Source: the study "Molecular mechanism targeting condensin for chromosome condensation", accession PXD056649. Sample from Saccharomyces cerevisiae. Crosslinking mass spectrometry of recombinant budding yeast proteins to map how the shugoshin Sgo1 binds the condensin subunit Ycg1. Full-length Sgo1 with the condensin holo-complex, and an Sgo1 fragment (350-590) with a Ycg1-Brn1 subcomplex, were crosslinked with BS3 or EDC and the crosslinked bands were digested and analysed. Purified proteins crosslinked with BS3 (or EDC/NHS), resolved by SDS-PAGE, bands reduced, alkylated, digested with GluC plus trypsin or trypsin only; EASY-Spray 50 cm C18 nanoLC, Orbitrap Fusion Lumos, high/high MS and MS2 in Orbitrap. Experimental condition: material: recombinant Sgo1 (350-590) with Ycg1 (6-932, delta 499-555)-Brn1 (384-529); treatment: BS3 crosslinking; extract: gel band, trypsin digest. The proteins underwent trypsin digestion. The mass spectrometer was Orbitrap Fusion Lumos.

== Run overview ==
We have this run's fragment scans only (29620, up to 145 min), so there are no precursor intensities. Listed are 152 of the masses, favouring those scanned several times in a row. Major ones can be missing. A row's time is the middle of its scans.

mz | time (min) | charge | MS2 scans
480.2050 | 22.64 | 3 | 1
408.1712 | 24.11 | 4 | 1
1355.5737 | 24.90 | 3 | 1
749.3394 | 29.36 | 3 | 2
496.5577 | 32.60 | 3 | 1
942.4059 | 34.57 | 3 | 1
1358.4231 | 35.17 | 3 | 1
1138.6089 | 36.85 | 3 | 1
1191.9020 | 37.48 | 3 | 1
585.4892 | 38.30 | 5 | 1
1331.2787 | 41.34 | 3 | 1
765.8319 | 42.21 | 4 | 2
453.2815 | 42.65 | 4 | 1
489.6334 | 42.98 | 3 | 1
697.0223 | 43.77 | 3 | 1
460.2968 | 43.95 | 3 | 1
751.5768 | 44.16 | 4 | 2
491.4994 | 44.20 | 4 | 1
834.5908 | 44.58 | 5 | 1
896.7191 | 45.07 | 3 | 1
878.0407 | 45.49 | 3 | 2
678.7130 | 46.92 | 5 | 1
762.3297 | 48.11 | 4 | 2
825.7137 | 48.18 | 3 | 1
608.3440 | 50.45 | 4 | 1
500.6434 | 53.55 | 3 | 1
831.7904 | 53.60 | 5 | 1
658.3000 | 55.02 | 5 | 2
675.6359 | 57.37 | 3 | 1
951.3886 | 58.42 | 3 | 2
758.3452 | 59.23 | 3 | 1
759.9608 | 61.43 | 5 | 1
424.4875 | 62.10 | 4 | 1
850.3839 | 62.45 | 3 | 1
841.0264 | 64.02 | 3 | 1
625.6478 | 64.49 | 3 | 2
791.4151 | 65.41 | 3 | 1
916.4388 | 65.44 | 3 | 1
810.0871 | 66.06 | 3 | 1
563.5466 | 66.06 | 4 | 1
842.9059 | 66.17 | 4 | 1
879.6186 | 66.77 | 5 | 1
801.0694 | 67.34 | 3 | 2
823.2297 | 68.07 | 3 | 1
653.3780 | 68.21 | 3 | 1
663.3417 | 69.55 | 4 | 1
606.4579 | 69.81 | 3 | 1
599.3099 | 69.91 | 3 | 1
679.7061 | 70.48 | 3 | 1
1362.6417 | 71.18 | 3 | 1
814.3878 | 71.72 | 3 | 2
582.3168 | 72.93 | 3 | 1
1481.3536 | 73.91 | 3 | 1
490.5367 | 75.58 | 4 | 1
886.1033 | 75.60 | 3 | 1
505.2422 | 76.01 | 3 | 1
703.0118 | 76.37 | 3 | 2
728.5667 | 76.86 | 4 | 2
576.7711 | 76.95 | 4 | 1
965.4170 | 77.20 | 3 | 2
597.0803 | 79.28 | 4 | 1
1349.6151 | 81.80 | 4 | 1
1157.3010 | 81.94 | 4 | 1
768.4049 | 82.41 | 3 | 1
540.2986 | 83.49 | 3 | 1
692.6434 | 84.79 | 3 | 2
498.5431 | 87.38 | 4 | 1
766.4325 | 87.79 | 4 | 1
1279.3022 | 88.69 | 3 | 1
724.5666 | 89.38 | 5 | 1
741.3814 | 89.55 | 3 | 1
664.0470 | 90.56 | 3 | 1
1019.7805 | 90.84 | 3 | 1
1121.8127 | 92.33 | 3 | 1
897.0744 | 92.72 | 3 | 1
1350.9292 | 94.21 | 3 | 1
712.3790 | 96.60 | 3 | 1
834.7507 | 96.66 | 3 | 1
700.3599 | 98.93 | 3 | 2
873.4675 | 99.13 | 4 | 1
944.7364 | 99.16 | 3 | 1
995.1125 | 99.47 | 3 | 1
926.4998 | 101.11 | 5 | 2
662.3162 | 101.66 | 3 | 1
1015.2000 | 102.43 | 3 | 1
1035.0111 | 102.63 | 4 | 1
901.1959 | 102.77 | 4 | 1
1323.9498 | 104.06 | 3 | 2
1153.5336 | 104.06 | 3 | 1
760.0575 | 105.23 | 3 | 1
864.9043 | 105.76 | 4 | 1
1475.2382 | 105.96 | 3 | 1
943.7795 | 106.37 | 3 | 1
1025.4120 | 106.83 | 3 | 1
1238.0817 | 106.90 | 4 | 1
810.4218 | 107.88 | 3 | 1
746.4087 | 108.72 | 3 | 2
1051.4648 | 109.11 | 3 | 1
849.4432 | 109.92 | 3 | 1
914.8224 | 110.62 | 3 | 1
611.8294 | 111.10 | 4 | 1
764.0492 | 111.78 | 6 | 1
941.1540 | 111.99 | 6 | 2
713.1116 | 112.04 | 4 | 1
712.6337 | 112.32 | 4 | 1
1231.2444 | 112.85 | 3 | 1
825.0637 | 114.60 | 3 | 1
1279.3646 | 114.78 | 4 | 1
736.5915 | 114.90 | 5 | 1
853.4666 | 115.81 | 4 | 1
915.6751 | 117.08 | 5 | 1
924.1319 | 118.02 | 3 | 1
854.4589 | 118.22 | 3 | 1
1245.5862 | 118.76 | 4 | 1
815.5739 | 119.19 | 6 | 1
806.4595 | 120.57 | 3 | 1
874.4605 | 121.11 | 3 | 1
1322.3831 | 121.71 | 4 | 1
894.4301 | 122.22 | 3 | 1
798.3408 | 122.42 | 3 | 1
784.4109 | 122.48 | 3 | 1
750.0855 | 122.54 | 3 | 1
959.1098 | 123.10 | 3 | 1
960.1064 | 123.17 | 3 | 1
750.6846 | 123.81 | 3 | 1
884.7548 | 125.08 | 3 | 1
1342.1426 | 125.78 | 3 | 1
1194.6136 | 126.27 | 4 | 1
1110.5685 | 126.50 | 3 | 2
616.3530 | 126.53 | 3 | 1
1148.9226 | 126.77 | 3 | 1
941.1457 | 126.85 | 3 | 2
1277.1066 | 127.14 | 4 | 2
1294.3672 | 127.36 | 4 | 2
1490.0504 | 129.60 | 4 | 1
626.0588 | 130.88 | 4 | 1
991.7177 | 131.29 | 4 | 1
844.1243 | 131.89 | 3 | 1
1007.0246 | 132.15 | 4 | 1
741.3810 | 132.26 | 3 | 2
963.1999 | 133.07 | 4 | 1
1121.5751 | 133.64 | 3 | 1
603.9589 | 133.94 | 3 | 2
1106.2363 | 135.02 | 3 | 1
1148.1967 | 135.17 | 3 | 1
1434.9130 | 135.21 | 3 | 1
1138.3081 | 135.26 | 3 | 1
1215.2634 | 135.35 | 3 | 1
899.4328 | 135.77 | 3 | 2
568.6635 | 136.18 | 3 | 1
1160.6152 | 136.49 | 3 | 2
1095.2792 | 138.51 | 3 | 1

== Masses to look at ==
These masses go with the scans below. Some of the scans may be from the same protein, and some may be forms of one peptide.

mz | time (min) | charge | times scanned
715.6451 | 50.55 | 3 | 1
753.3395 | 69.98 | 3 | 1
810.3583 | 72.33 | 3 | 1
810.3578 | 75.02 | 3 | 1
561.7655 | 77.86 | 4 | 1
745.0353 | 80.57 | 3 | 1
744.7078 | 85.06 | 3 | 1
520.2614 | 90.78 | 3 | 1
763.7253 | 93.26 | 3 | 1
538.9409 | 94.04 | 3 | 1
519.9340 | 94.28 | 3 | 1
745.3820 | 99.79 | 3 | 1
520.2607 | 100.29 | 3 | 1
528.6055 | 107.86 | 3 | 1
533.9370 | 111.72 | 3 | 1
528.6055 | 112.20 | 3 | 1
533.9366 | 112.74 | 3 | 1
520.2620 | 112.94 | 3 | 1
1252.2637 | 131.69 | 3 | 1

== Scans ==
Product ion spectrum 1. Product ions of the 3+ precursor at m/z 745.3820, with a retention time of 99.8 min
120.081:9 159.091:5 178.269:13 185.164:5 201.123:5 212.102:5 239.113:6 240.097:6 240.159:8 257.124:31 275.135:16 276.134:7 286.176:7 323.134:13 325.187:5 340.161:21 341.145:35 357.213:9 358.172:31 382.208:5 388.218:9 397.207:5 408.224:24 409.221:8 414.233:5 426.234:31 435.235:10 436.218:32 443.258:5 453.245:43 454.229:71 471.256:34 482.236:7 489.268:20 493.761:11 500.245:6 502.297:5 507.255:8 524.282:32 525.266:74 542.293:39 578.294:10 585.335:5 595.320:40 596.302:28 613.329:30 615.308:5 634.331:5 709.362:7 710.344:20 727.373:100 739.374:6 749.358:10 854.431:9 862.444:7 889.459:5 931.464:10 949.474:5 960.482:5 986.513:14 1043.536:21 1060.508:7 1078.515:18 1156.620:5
Labelled peaks: nothing assigned
Possible identities: no peptide assigned

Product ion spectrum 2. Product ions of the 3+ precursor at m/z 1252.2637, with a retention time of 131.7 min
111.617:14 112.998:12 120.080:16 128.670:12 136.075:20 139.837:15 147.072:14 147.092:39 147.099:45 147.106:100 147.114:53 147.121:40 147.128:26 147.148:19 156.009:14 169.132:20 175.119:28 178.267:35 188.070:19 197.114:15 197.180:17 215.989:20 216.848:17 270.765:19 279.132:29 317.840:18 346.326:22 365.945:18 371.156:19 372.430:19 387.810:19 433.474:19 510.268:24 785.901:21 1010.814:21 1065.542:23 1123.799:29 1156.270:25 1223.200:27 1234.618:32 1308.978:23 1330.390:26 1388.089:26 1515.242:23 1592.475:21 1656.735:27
Labelled peaks: nothing assigned
Possible identities: unassigned

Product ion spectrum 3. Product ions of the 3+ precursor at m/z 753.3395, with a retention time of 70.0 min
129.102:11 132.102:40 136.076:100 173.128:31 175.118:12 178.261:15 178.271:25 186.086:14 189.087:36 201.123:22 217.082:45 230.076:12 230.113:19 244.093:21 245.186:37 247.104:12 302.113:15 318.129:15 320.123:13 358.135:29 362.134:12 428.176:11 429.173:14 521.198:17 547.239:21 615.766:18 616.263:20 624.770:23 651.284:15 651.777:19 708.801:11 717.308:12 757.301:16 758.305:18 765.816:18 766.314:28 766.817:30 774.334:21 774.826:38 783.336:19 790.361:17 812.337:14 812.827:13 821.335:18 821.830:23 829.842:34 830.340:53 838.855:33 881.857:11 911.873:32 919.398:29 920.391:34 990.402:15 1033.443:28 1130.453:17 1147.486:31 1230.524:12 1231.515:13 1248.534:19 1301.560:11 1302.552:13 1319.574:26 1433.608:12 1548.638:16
Labelled peaks: 132.102: y1 | 136.076: immonium Y | 173.128: int. SI-CO | 186.086: int. AN | 189.087: a2 | 201.123: int. SI | 217.082: b2 | 230.076: int. ND | 230.113: int. TQ | 244.093: int. EN | 245.186: y2 | 318.129: b3 | 358.135: int. ENN | 428.176: b4-H2O | 429.173: int. ANDQ | 521.198: int. NDQY | 547.239: b5 | 615.766: b11-H2O++ | 616.263: b11-NH3++ | 624.770: b11++ | 651.284: b12-H2O++ | 651.777: b12-NH3++ | 708.801: b13-NH3++ | 717.308: b13++ | 765.816: b14-H2O++ | 766.314: b14-NH3++ | 766.817: b14-NH3++ isotope | 774.826: b14++ | 790.361: b7 | 829.842: b15-H2O++ | 830.340: b15-NH3++ | 838.855: b15++ | 911.873: b16-NH3++ | 919.398: b8 | 920.391: b16++ | 1033.443: b9 | 1130.453: b10-NH3 | 1147.486: b10 | 1230.524: b11-H2O | 1231.515: b11-NH3 | 1248.534: b11 | 1301.560: b12-H2O | 1302.552: b12-NH3 | 1319.574: b12 | 1433.608: b13 | 1548.638: b14
Possible identities:
- SETQTKDENNTANDQYSSIL 0.99
From: Condensin complex subunit 3 (YCG1, Q06680)

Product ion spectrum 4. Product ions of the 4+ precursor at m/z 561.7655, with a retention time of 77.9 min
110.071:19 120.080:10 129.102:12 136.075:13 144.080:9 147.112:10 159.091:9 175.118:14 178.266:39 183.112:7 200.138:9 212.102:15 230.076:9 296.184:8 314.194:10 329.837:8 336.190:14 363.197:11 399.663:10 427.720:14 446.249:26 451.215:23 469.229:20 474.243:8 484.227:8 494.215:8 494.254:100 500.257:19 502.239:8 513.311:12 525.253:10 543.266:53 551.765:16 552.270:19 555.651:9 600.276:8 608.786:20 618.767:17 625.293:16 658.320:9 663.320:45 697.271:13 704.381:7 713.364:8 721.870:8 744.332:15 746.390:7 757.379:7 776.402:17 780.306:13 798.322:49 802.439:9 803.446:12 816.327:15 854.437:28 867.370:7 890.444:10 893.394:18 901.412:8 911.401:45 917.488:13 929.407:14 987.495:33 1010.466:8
Labelled peaks: 110.071: immonium H | 120.080: immonium F | 136.075: immonium Y | 159.091: immonium W | 175.118: y1 | 212.102: int. PN | 230.076: int. ND | 329.837: y8+++ | 363.197: y3 | 399.663: b6-H2O++ | 494.254: y8++ | 500.257: y4 | 551.765: y9++ | 552.270: y9++ isotope | 600.276: y10-NH3++ | 608.786: y10++ | 658.320: y11++ | 663.320: y5 | 697.271: b5-H2O | 776.402: y6 | 798.322: b6-H2O | 816.327: b6 | 890.444: y7 | 901.412: a7 | 911.401: b7-H2O | 929.407: b7 | 987.495: y8 | 1010.466: b8-H2O
Possible identities:
- EWFHDTLVNDPNIYHTSR 0.99
From: Protein transport protein SEC1 (SEC1, P30619)

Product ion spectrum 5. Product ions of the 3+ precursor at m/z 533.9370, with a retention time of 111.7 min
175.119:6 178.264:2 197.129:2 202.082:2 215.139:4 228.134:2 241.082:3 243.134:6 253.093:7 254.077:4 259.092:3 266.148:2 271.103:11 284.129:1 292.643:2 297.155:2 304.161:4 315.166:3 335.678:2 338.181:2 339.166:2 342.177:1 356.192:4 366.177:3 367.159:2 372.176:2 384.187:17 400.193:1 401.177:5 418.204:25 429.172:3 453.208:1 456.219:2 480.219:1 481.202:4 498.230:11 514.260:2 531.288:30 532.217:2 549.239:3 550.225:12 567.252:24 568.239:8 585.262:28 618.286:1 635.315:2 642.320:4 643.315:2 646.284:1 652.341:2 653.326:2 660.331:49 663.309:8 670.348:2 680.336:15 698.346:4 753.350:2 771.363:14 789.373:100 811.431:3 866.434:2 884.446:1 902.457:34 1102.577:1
Labelled peaks: 175.119: y1 | 202.082: int. NS | 215.139: int. IE-CO | 228.134: int. NL | 241.082: int. EE-H2O | 243.134: int. IE | 253.093: b2-H2O | 254.077: b2-NH3 | 259.092: int. EE | 266.148: y4++ | 271.103: b2 | 297.155: int. LNS-H2O | 304.161: y2 | 315.166: int. LNS | 342.177: int. NLN | 356.192: a3 | 366.177: b3-H2O | 367.159: b3-NH3 | 372.176: int. IEE | 384.187: b3 | 400.193: y3-H2O | 401.177: y3-NH3 | 418.204: y3 | 480.219: b4-H2O | 481.202: b4-NH3 | 498.230: b4 | 514.260: y4-NH3 | 531.288: y4 | 567.252: b5-H2O | 568.239: b5-NH3 | 585.262: b5 | 642.320: y5-H2O | 660.331: y5 | 670.348: a6 | 680.336: b6-H2O | 698.346: b6 | 771.363: y6-H2O | 789.373: y6 | 811.431: b7 | 884.446: y7-H2O | 902.457: y7 | 1102.577: y9
Possible identities:
- [Acetyl]-NNLNSLIEEINER 0.85
From: Condensin complex subunit 3 (YCG1, Q06680)

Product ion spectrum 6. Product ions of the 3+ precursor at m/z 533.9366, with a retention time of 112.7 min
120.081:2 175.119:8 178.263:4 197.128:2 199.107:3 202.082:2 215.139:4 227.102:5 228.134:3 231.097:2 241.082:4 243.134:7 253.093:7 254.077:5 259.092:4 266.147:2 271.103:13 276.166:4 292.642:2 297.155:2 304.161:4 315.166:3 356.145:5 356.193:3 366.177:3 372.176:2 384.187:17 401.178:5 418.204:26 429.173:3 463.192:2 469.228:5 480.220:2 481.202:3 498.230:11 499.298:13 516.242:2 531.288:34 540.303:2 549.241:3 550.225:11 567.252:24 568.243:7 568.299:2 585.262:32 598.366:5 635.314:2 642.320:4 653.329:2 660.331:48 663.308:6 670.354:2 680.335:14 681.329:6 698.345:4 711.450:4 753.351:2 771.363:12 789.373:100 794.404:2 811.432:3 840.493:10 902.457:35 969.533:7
The same precursor as scan 5. The peaks in common include that scan's y1, y2, y3, y4, y4++, y5, y6 and y7.
Labelled peaks: 175.119: y1 | 202.082: int. NS | 215.139: int. IE-CO | 228.134: int. NL | 231.097: int. EE-CO | 241.082: int. EE-H2O | 243.134: int. IE | 253.093: b2-H2O | 254.077: b2-NH3 | 259.092: int. EE | 266.147: y4++ | 271.103: b2 | 297.155: int. LNS-H2O | 304.161: y2 | 315.166: int. LNS | 356.193: a3 | 366.177: b3-H2O | 372.176: int. IEE | 384.187: b3 | 401.178: y3-NH3 | 418.204: y3 | 480.220: b4-H2O | 481.202: b4-NH3 | 498.230: b4 | 531.288: y4 | 567.252: b5-H2O | 585.262: b5 | 642.320: y5-H2O | 660.331: y5 | 670.354: a6 | 680.335: b6-H2O | 698.345: b6 | 771.363: y6-H2O | 789.373: y6 | 794.404: b7-NH3 | 811.432: b7 | 902.457: y7
Possible identities:
- [Acetyl]-NNLNSLIEEINER 0.85
From: Condensin complex subunit 3 (YCG1, Q06680)

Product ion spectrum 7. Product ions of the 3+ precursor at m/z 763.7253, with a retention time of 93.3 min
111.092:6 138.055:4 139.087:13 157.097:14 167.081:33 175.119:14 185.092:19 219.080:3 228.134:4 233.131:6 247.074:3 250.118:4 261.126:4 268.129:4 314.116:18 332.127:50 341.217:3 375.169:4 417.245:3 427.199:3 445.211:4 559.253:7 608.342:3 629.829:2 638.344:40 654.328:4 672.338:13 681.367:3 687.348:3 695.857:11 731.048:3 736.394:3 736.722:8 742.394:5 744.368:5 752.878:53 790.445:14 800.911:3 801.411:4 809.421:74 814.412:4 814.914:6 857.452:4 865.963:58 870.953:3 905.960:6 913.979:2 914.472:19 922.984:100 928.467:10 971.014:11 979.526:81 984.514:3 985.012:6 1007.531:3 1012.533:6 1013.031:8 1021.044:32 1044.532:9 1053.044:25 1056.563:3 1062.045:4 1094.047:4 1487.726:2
Labelled peaks: nothing assigned
Possible identities: no confident match

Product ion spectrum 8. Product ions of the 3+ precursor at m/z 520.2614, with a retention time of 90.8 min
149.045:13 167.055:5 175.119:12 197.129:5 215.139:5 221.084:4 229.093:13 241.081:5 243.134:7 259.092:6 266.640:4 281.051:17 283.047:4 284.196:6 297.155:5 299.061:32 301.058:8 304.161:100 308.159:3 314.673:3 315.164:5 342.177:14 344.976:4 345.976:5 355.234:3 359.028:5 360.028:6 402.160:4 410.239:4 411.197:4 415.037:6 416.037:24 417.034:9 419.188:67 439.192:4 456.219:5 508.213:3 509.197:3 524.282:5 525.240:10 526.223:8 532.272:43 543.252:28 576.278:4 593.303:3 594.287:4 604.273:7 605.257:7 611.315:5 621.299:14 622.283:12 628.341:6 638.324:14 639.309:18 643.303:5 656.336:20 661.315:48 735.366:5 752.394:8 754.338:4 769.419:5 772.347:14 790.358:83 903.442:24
Labelled peaks: 175.119: y1 | 215.139: int. IE-CO | 229.093: b2 | 241.081: int. EE-H2O | 243.134: int. IE | 259.092: int. EE | 266.640: y4++ | 297.155: int. LNS-H2O | 304.161: y2 | 315.164: int. LNS | 342.177: b3 | 402.160: y3-NH3 | 419.188: y3 | 439.192: b4-NH3 | 456.219: b4 | 525.240: b5-H2O | 526.223: b5-NH3 | 532.272: y4 | 543.252: b5 | 628.341: a6 | 638.324: b6-H2O | 639.309: b6-NH3 | 643.303: y5-H2O | 656.336: b6 | 661.315: y5 | 752.394: b7-NH3 | 769.419: b7 | 772.347: y6-H2O | 790.358: y6 | 903.442: y7
Possible identities:
- NNLNSLIEEIN[Deamidated]ER 0.99
From: Condensin complex subunit 3 (YCG1, Q06680)

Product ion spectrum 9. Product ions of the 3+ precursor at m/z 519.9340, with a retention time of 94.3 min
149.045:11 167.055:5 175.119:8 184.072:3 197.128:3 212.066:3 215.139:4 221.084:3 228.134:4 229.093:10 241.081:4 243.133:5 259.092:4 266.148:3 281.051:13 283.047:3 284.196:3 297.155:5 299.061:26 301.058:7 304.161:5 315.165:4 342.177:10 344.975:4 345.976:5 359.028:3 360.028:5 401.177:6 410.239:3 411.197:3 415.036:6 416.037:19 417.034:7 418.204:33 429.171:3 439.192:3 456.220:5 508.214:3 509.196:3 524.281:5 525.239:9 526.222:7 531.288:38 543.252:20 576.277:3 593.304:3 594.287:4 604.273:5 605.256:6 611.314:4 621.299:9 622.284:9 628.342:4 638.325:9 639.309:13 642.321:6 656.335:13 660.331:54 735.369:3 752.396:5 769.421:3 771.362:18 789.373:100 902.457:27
Against scan 8, this peptide measures about 0.98 Da lighter. Shared peaks include scan 8's b2, b3, b4, b5, b6, b7, y1 and y2. Shifted by that mass, divided by the ion's charge: scan 8's y3 to 418.204, y4 to 531.288, y4++ to 266.148, y5 to 660.331, y6 to 789.373.
Labelled peaks: 175.119: y1 | 212.066: b2-NH3 | 215.139: int. IE-CO | 228.134: int. NL | 229.093: b2 | 241.081: int. EE-H2O | 243.133: int. IE | 259.092: int. EE | 266.148: y4++ | 297.155: int. LNS-H2O | 304.161: y2 | 315.165: int. LNS | 342.177: b3 | 401.177: y3-NH3 | 418.204: y3 | 439.192: b4-NH3 | 456.220: b4 | 525.239: b5-H2O | 526.222: b5-NH3 | 531.288: y4 | 543.252: b5 | 628.342: a6 | 638.325: b6-H2O | 639.309: b6-NH3 | 642.321: y5-H2O | 656.335: b6 | 660.331: y5 | 752.396: b7-NH3 | 769.421: b7 | 771.362: y6-H2O | 789.373: y6 | 902.457: y7
Possible identities:
- NNLNSLIEEINER 0.99
From: Condensin complex subunit 3 (YCG1, Q06680)

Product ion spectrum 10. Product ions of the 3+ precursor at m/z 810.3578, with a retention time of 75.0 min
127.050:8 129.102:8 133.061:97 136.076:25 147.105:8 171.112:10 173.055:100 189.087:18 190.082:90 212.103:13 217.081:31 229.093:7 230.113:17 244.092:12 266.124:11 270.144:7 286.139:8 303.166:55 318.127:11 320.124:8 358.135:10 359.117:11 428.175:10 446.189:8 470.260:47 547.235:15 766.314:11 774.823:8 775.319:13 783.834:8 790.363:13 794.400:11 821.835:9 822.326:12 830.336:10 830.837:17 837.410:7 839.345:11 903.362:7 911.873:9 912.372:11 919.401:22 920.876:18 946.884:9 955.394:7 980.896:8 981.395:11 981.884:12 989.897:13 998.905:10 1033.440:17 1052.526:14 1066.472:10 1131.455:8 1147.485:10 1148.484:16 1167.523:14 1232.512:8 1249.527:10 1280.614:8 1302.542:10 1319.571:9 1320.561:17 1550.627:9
Relative to scan 3, the neutral mass is about 171.05 Da heavier. Recurring here: that scan's b3, b5, b7, b8, b9, b10, b12 and b14++. Shifted by that mass: that scan's y1 to 303.166 (y3 here).
Labelled peaks: 133.061: y1 | 136.076: immonium Y | 171.112: int. LG | 173.055: y2-NH3 | 189.087: a2 | 190.082: y2 | 212.103: int. TQ-H2O | 217.081: b2 | 229.093: int. NN | 230.113: int. TQ | 244.092: int. EN | 286.139: y3-NH3 | 303.166: y3 | 318.127: b3 | 358.135: int. ENN | 359.117: int. DEN | 428.175: b4-H2O | 446.189: b4 | 547.235: b5 | 766.314: b14-NH3++ | 774.823: b14++ | 775.319: b14++ isotope | 790.363: b7 | 830.336: b15-NH3++ | 830.837: b15-NH3++ isotope | 911.873: b16-NH3++ | 912.372: b16-NH3++ isotope | 919.401: b8 | 955.394: b17-NH3++ | 998.905: b18-NH3++ | 1033.440: b9 | 1147.485: b10 | 1302.542: b12-NH3 | 1319.571: b12
Possible identities:
- SETQTKDENNTANDQYSSILGN 0.99
From: Condensin complex subunit 3 (YCG1, Q06680)

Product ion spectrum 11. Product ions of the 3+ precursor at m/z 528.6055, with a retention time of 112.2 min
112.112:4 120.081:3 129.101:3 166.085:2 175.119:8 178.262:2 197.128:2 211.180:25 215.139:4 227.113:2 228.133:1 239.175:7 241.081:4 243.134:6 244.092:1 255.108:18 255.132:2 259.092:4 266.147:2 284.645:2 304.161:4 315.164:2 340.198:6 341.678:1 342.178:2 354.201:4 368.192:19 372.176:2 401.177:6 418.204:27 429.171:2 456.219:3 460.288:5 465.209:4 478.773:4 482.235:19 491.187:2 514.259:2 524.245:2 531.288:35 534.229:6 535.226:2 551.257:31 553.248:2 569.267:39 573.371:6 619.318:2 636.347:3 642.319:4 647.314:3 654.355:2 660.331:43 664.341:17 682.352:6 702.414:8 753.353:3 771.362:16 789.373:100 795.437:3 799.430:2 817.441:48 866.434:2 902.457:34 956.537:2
Relative to scan 9, this peptide measures about 26.01 Da heavier. Recurring here: that scan's y1, y2, y3, y4, y4++, y5, y6 and y7. Shifted by that mass: scan 9's b2 to 255.108, b3 to 368.192, b4 to 482.235, b5 to 569.267, b6 to 682.352.
Labelled peaks: 175.119: y1 | 215.139: int. IE-CO | 227.113: a2 | 228.133: int. NL | 241.081: int. EE-H2O | 243.134: int. IE | 244.092: int. NE | 255.108: b2 | 259.092: int. EE | 266.147: y4++ | 304.161: y2 | 315.164: int. LNS | 340.198: a3 | 342.178: int. NLN | 368.192: b3 | 372.176: int. IEE | 401.177: y3-NH3 | 418.204: y3 | 465.209: b4-NH3 | 482.235: b4 | 514.259: y4-NH3 | 531.288: y4 | 551.257: b5-H2O | 569.267: b5 | 642.319: y5-H2O | 654.355: a6 | 660.331: y5 | 664.341: b6-H2O | 682.352: b6 | 771.362: y6-H2O | 789.373: y6 | 795.437: b7 | 902.457: y7
Possible identities:
- [Delta:H(2)C(2)]-NNLNSLIEEINER 0.90
From: Condensin complex subunit 3 (YCG1, Q06680)

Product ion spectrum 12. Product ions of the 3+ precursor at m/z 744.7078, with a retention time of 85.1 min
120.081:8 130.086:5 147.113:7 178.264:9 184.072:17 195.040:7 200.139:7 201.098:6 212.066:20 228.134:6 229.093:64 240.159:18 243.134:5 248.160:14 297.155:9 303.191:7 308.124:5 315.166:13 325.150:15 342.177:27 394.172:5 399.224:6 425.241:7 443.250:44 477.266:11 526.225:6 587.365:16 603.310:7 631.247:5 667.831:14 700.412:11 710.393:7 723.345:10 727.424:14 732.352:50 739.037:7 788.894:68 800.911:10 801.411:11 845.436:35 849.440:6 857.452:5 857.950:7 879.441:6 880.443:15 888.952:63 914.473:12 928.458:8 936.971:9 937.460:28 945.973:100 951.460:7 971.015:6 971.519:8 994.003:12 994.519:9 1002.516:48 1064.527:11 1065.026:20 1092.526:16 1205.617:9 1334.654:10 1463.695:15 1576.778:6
Relative to scan 9, the neutral mass is about 674.32 Da heavier. Shared peaks include that scan's b2 and b3. Shifted by that mass, divided by the ion's charge: that scan's y1 to 849.440 (y7 here), y3 to 1092.526 (y9 here), y4 to 1205.617 (y10 here), y4++ to 603.310 (y10++ here), y5 to 1334.654 (y11 here).
Labelled peaks: 130.086: y1-NH3 | 147.113: y1 | 200.139: int. NL-CO | 201.098: a2 | 212.066: b2-NH3 | 228.134: int. NL | 229.093: b2 | 243.134: int. IE | 248.160: y2 | 297.155: int. LNS-H2O | 315.166: int. LNS | 325.150: b3-NH3 | 342.177: b3 | 443.250: int. SLIE | 477.266: y4 | 526.225: b5-NH3 | 603.310: y10++ | 667.831: y11++ | 723.345: y12-H2O++ | 732.352: y12++ | 739.037: precursor-NH3+++ | 788.894: y13++ | 845.436: y14++ | 849.440: y7 | 888.952: y15++ | 936.971: y16-H2O++ | 937.460: y16-NH3++ | 945.973: y16++ | 994.003: y17-NH3++ | 1002.516: y17++ | 1092.526: y9 | 1205.617: y10 | 1334.654: y11 | 1463.695: y12 | 1576.778: y13
Possible identities:
- NNLNSLIEEINERSETQTK 0.99
From: Condensin complex subunit 3 (YCG1, Q06680)

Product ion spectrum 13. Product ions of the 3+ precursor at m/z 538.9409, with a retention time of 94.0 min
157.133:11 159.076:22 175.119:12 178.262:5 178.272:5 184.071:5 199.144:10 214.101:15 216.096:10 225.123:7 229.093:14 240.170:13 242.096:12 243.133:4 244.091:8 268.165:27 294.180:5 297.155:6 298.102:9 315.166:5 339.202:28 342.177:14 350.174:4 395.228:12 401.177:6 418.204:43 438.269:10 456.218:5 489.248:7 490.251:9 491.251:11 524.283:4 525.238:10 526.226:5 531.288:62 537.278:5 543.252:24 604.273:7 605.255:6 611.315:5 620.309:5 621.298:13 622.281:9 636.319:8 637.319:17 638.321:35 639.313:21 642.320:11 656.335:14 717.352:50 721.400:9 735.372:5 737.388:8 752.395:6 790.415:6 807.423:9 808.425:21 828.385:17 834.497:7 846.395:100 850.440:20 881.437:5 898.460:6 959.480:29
Compared with scan 9, this peptide measures about 57.02 Da heavier. Recurring here: that scan's b2, b3, b4, b5, b6, y1, y3 and y4. Shifted by that mass: scan 9's y5 to 717.352, y6 to 846.395, y7 to 959.480.
Labelled peaks: 175.119: y1 | 216.096: int. NE-CO | 225.123: int. IE-H2O | 229.093: b2 | 243.133: int. IE | 244.091: int. NE | 297.155: int. LNS-H2O | 315.166: int. LNS | 342.177: b3 | 350.174: y5-H2O++ | 401.177: y3-NH3 | 418.204: y3 | 456.218: b4 | 525.238: b5-H2O | 526.226: b5-NH3 | 531.288: y4 | 543.252: b5 | 637.319: y10++ | 638.321: b6-H2O | 639.313: b6-NH3 | 656.335: b6 | 717.352: y5 | 752.395: b7-NH3 | 828.385: y6-H2O | 846.395: y6 | 881.437: b8-NH3 | 898.460: b8 | 959.480: y7
Possible identities:
- NNLNSLIEE[Carbamidomethyl]INER 0.90
From: Condensin complex subunit 3 (YCG1, Q06680)

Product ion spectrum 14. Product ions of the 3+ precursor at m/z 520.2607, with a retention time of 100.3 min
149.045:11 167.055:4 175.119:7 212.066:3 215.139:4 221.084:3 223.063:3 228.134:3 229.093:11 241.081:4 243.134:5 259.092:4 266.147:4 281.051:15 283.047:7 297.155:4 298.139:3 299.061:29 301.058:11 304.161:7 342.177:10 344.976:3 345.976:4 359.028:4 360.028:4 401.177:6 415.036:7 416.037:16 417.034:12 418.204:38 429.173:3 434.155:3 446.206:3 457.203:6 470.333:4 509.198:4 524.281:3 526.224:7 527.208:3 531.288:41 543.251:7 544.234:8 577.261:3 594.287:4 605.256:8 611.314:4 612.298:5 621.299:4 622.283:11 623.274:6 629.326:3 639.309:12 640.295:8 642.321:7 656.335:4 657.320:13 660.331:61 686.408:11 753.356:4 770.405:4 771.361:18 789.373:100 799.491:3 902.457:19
Same precursor as scan 8, but 10 min later. A modification may sit on another residue here, which would move the fragments between the two sites. Recurring here: that scan's b2, b3, y1 and y2.
Labelled peaks: 175.119: y1 | 212.066: b2-NH3 | 215.139: int. IE-CO | 228.134: int. NL | 229.093: b2 | 241.081: int. EE-H2O | 243.134: int. IE | 259.092: int. EE | 266.147: y4++ | 304.161: y2 | 342.177: b3 | 401.177: y3-NH3 | 418.204: y3 | 457.203: b4 | 526.224: b5-H2O | 527.208: b5-NH3 | 531.288: y4 | 544.234: b5 | 629.326: a6 | 639.309: b6-H2O | 640.295: b6-NH3 | 642.321: y5-H2O | 657.320: b6 | 660.331: y5 | 770.405: b7 | 771.361: y6-H2O | 789.373: y6 | 902.457: y7
Possible identities:
- NNLN[Deamidated]SLIEEINER 0.98
From: Condensin complex subunit 3 (YCG1, Q06680)

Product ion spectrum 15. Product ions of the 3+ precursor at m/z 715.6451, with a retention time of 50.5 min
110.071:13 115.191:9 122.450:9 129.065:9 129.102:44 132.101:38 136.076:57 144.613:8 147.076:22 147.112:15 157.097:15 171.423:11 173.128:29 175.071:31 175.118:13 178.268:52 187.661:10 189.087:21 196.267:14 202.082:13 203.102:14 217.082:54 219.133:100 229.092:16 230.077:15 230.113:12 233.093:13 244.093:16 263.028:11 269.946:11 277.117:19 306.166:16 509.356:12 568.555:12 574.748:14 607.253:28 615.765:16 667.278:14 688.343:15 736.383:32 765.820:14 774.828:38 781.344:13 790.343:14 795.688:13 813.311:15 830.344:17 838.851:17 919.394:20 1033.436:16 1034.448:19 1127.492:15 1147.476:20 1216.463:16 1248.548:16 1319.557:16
Relative to scan 3, this peptide measures about 113.08 Da lighter. Recurring here: that scan's b8, b9, b10, b11, b12, b14++, b15++ and y1.
Labelled peaks: 132.101: y1 | 136.076: immonium Y | 147.076: int. SS-CO | 175.071: int. SS | 189.087: a2 | 202.082: int. ND-CO | 217.082: b2 | 219.133: y2 | 229.092: int. NN | 230.077: int. ND | 230.113: int. TQ | 244.093: int. EN | 306.166: y3 | 615.765: b11-H2O++ | 765.820: b14-H2O++ | 774.828: b14++ | 790.343: b7 | 830.344: b15-NH3++ | 838.851: b15++ | 919.394: b8 | 1033.436: b9 | 1034.448: b9 isotope | 1147.476: b10 | 1248.548: b11 | 1319.557: b12
Possible identities:
- SETQTKDENNTANDQYSSI 0.99
From: Condensin complex subunit 3 (YCG1, Q06680)

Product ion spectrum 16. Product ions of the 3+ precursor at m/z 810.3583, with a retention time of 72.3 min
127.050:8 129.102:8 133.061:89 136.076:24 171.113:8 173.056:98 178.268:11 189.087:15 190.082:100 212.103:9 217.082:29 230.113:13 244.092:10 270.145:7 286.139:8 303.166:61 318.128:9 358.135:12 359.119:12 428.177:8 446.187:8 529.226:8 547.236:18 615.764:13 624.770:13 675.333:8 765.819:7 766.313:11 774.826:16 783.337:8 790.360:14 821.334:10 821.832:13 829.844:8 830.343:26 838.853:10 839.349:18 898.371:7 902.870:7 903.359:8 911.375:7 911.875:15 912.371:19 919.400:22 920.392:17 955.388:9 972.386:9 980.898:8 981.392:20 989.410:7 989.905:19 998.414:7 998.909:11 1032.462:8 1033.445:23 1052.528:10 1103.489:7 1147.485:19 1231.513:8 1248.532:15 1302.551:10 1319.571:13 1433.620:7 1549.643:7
The same precursor as scan 10, but 3 min earlier. Shared peaks include scan 10's b8, b9, b10, b12, b14++, y1, y2 and y3.
Labelled peaks: 133.061: y1 | 136.076: immonium Y | 171.113: int. LG | 173.056: y2-NH3 | 189.087: a2 | 190.082: y2 | 212.103: int. TQ-H2O | 217.082: b2 | 230.113: int. TQ | 244.092: int. EN | 286.139: y3-NH3 | 303.166: y3 | 318.128: b3 | 358.135: int. ENN | 359.119: int. DEN | 428.177: b4-H2O | 446.187: b4 | 529.226: b5-H2O | 547.236: b5 | 615.764: b11-H2O++ | 624.770: b11++ | 675.333: b6 | 765.819: b14-H2O++ | 766.313: b14-NH3++ | 774.826: b14++ | 790.360: b7 | 829.844: b15-H2O++ | 830.343: b15-NH3++ | 838.853: b15++ | 839.349: b15++ isotope | 911.375: b16-H2O++ | 911.875: b16-NH3++ | 912.371: b16-NH3++ isotope | 919.400: b8 | 920.392: b16++ | 955.388: b17-NH3++ | 998.414: b18-H2O++ | 998.909: b18-NH3++ | 1033.445: b9 | 1147.485: b10 | 1231.513: b11-NH3 | 1248.532: b11 | 1302.551: b12-NH3 | 1319.571: b12 | 1433.620: b13
Possible identities:
- SETQTKDENNTANDQYSSILGN 0.99
From: Condensin complex subunit 3 (YCG1, Q06680)

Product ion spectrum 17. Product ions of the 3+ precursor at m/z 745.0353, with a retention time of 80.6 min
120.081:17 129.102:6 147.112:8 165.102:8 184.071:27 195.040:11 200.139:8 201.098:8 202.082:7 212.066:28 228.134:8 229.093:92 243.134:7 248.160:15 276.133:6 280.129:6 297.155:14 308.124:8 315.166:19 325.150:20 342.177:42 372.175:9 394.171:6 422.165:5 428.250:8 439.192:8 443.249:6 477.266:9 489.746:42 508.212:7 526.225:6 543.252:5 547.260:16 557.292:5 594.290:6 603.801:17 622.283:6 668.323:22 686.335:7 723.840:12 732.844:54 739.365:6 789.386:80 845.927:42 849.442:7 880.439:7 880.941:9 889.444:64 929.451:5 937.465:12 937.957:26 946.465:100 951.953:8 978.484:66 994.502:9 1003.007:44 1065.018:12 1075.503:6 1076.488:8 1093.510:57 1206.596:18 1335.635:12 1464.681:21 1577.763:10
Relative to scan 12, this peptide measures about 0.98 Da heavier. Recurring here: scan 12's b2, b3, y1, y2, y4 and y7. Moved by the same mass, divided by the ion's charge: scan 12's y9 to 1093.510, y10 to 1206.596, y10++ to 603.801, y11 to 1335.635, y11++ to 668.323.
Labelled peaks: 129.102: y1-H2O | 147.112: y1 | 184.071: int. NS-H2O | 200.139: int. NL-CO | 201.098: a2 | 202.082: int. NS | 212.066: b2-NH3 | 228.134: int. NL | 229.093: b2 | 243.134: int. IE | 248.160: y2 | 297.155: int. LNS-H2O | 315.166: int. LNS | 325.150: b3-NH3 | 342.177: b3 | 372.175: int. IEE | 428.250: int. LNSL | 439.192: b4-NH3 | 443.249: int. SLIE | 477.266: y4 | 489.746: y8++ | 526.225: b5-NH3 | 543.252: b5 | 547.260: y9++ | 603.801: y10++ | 668.323: y11++ | 723.840: y12-H2O++ | 732.844: y12++ | 739.365: precursor-NH3+++ | 789.386: y13++ | 845.927: y14++ | 849.442: y7 | 889.444: y15++ | 929.451: b16++ | 937.465: y16-H2O++ | 937.957: y16-NH3++ | 946.465: y16++ | 978.484: y8 | 994.502: y17-NH3++ | 1003.007: y17++ | 1075.503: y9-H2O | 1076.488: y9-NH3 | 1093.510: y9 | 1206.596: y10 | 1335.635: y11 | 1464.681: y12 | 1577.763: y13
Possible identities:
- NNLNSLIEEIN[Deamidated]ERSETQTK 0.99
From: Condensin complex subunit 3 (YCG1, Q06680)

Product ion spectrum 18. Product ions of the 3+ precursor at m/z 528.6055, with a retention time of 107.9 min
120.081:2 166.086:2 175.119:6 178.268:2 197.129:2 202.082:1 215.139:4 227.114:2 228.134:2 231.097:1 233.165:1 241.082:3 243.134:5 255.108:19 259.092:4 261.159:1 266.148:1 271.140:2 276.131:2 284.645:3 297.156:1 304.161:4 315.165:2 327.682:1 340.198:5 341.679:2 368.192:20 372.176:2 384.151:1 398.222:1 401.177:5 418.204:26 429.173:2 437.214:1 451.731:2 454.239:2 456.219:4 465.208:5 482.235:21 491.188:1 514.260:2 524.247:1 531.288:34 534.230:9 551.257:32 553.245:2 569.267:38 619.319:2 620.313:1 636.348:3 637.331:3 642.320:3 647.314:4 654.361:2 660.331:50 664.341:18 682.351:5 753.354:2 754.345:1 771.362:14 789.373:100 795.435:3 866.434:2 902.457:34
Same precursor as scan 11, but 4 min earlier. Shared peaks include that scan's y1, y2, y3, y4, y4++, y5, y6 and y7.
Labelled peaks: 175.119: y1 | 202.082: int. NS | 215.139: int. IE-CO | 227.114: a2 | 228.134: int. NL | 231.097: int. EE-CO | 241.082: int. EE-H2O | 243.134: int. IE | 255.108: b2 | 259.092: int. EE | 266.148: y4++ | 297.156: int. LNS-H2O | 304.161: y2 | 315.165: int. LNS | 340.198: a3 | 368.192: b3 | 372.176: int. IEE | 401.177: y3-NH3 | 418.204: y3 | 451.731: y7++ | 454.239: a4 | 465.208: b4-NH3 | 482.235: b4 | 514.260: y4-NH3 | 531.288: y4 | 551.257: b5-H2O | 569.267: b5 | 642.320: y5-H2O | 654.361: a6 | 660.331: y5 | 664.341: b6-H2O | 682.351: b6 | 771.362: y6-H2O | 789.373: y6 | 795.435: b7 | 902.457: y7
Possible identities:
- [Delta:H(2)C(2)]-NNLNSLIEEINER 0.90
From: Condensin complex subunit 3 (YCG1, Q06680)

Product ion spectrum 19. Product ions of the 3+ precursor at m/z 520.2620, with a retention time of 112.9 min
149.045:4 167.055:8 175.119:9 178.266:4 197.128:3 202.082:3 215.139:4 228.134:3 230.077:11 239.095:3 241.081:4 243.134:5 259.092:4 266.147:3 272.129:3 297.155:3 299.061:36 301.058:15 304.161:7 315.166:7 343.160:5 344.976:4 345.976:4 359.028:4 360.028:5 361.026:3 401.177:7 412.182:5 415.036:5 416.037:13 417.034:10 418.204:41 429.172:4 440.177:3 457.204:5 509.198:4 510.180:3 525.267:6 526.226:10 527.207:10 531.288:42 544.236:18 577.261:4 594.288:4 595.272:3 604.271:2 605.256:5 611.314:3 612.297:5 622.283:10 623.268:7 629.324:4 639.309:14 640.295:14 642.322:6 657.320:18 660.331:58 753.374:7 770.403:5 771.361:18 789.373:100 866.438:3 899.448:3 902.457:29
Same precursor as scan 14, but 13 min later. A modification may sit on another residue here, which would move the fragments between the two sites. Shared peaks include that scan's y1, y2, y3, y4, y4++, y5, y6 and y7.
Labelled peaks: 175.119: y1 | 202.082: a2 | 215.139: int. IE-CO | 228.134: int. LN | 230.077: b2 | 241.081: int. EE-H2O | 243.134: int. IE | 259.092: int. EE | 266.147: y4++ | 304.161: y2 | 315.166: a3 | 343.160: b3 | 401.177: y3-NH3 | 418.204: y3 | 440.177: b4-NH3 | 457.204: b4 | 526.226: b5-H2O | 527.207: b5-NH3 | 531.288: y4 | 544.236: b5 | 629.324: a6 | 639.309: b6-H2O | 640.295: b6-NH3 | 642.322: y5-H2O | 657.320: b6 | 660.331: y5 | 753.374: b7-NH3 | 770.403: b7 | 771.361: y6-H2O | 789.373: y6 | 899.448: b8 | 902.457: y7
Possible identities:
- NN[Deamidated]LNSLIEEINER 0.70
- N[Deamidated]NLNSLIEEINER 0.30
The fragments leave the site open.
From: Condensin complex subunit 3 (YCG1, Q06680)

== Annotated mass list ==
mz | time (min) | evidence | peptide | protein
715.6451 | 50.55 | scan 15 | SETQTKDENNTANDQYSSI | YCG1
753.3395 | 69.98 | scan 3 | SETQTKDENNTANDQYSSIL | YCG1
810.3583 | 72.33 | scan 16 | SETQTKDENNTANDQYSSILGN | YCG1
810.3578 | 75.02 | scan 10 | SETQTKDENNTANDQYSSILGN | YCG1
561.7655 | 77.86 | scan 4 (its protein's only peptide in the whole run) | EWFHDTLVNDPNIYHTSR | SEC1 (rests on one peptide)
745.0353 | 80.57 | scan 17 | NNLNSLIEEIN[Deamidated]ERSETQTK | YCG1
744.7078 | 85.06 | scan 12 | NNLNSLIEEINERSETQTK | YCG1
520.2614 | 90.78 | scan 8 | NNLNSLIEEIN[Deamidated]ER | YCG1
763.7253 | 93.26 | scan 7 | unassigned | -
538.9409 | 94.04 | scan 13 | NNLNSLIEE[Carbamidomethyl]INER | YCG1
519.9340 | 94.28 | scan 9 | NNLNSLIEEINER | YCG1
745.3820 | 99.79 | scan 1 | unassigned | -
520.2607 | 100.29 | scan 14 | NNLN[Deamidated]SLIEEINER | YCG1
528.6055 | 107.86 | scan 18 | [Delta:H(2)C(2)]-NNLNSLIEEINER | YCG1
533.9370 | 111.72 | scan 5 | [Acetyl]-NNLNSLIEEINER | YCG1
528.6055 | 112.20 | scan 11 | [Delta:H(2)C(2)]-NNLNSLIEEINER | YCG1
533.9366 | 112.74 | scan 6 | [Acetyl]-NNLNSLIEEINER | YCG1
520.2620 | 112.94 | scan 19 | NN[Deamidated]LNSLIEEINER (site uncertain) | YCG1
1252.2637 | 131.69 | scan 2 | unassigned | -

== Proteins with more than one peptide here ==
- Scans 3, 5, 6, 8, 9, 10, 11, 12, 13, 14, 15, 16, 17, 18 and 19: 5 peptides of Condensin complex subunit 3 (YCG1, Q06680). These scans cover residues 898-932 of its 1035 residues.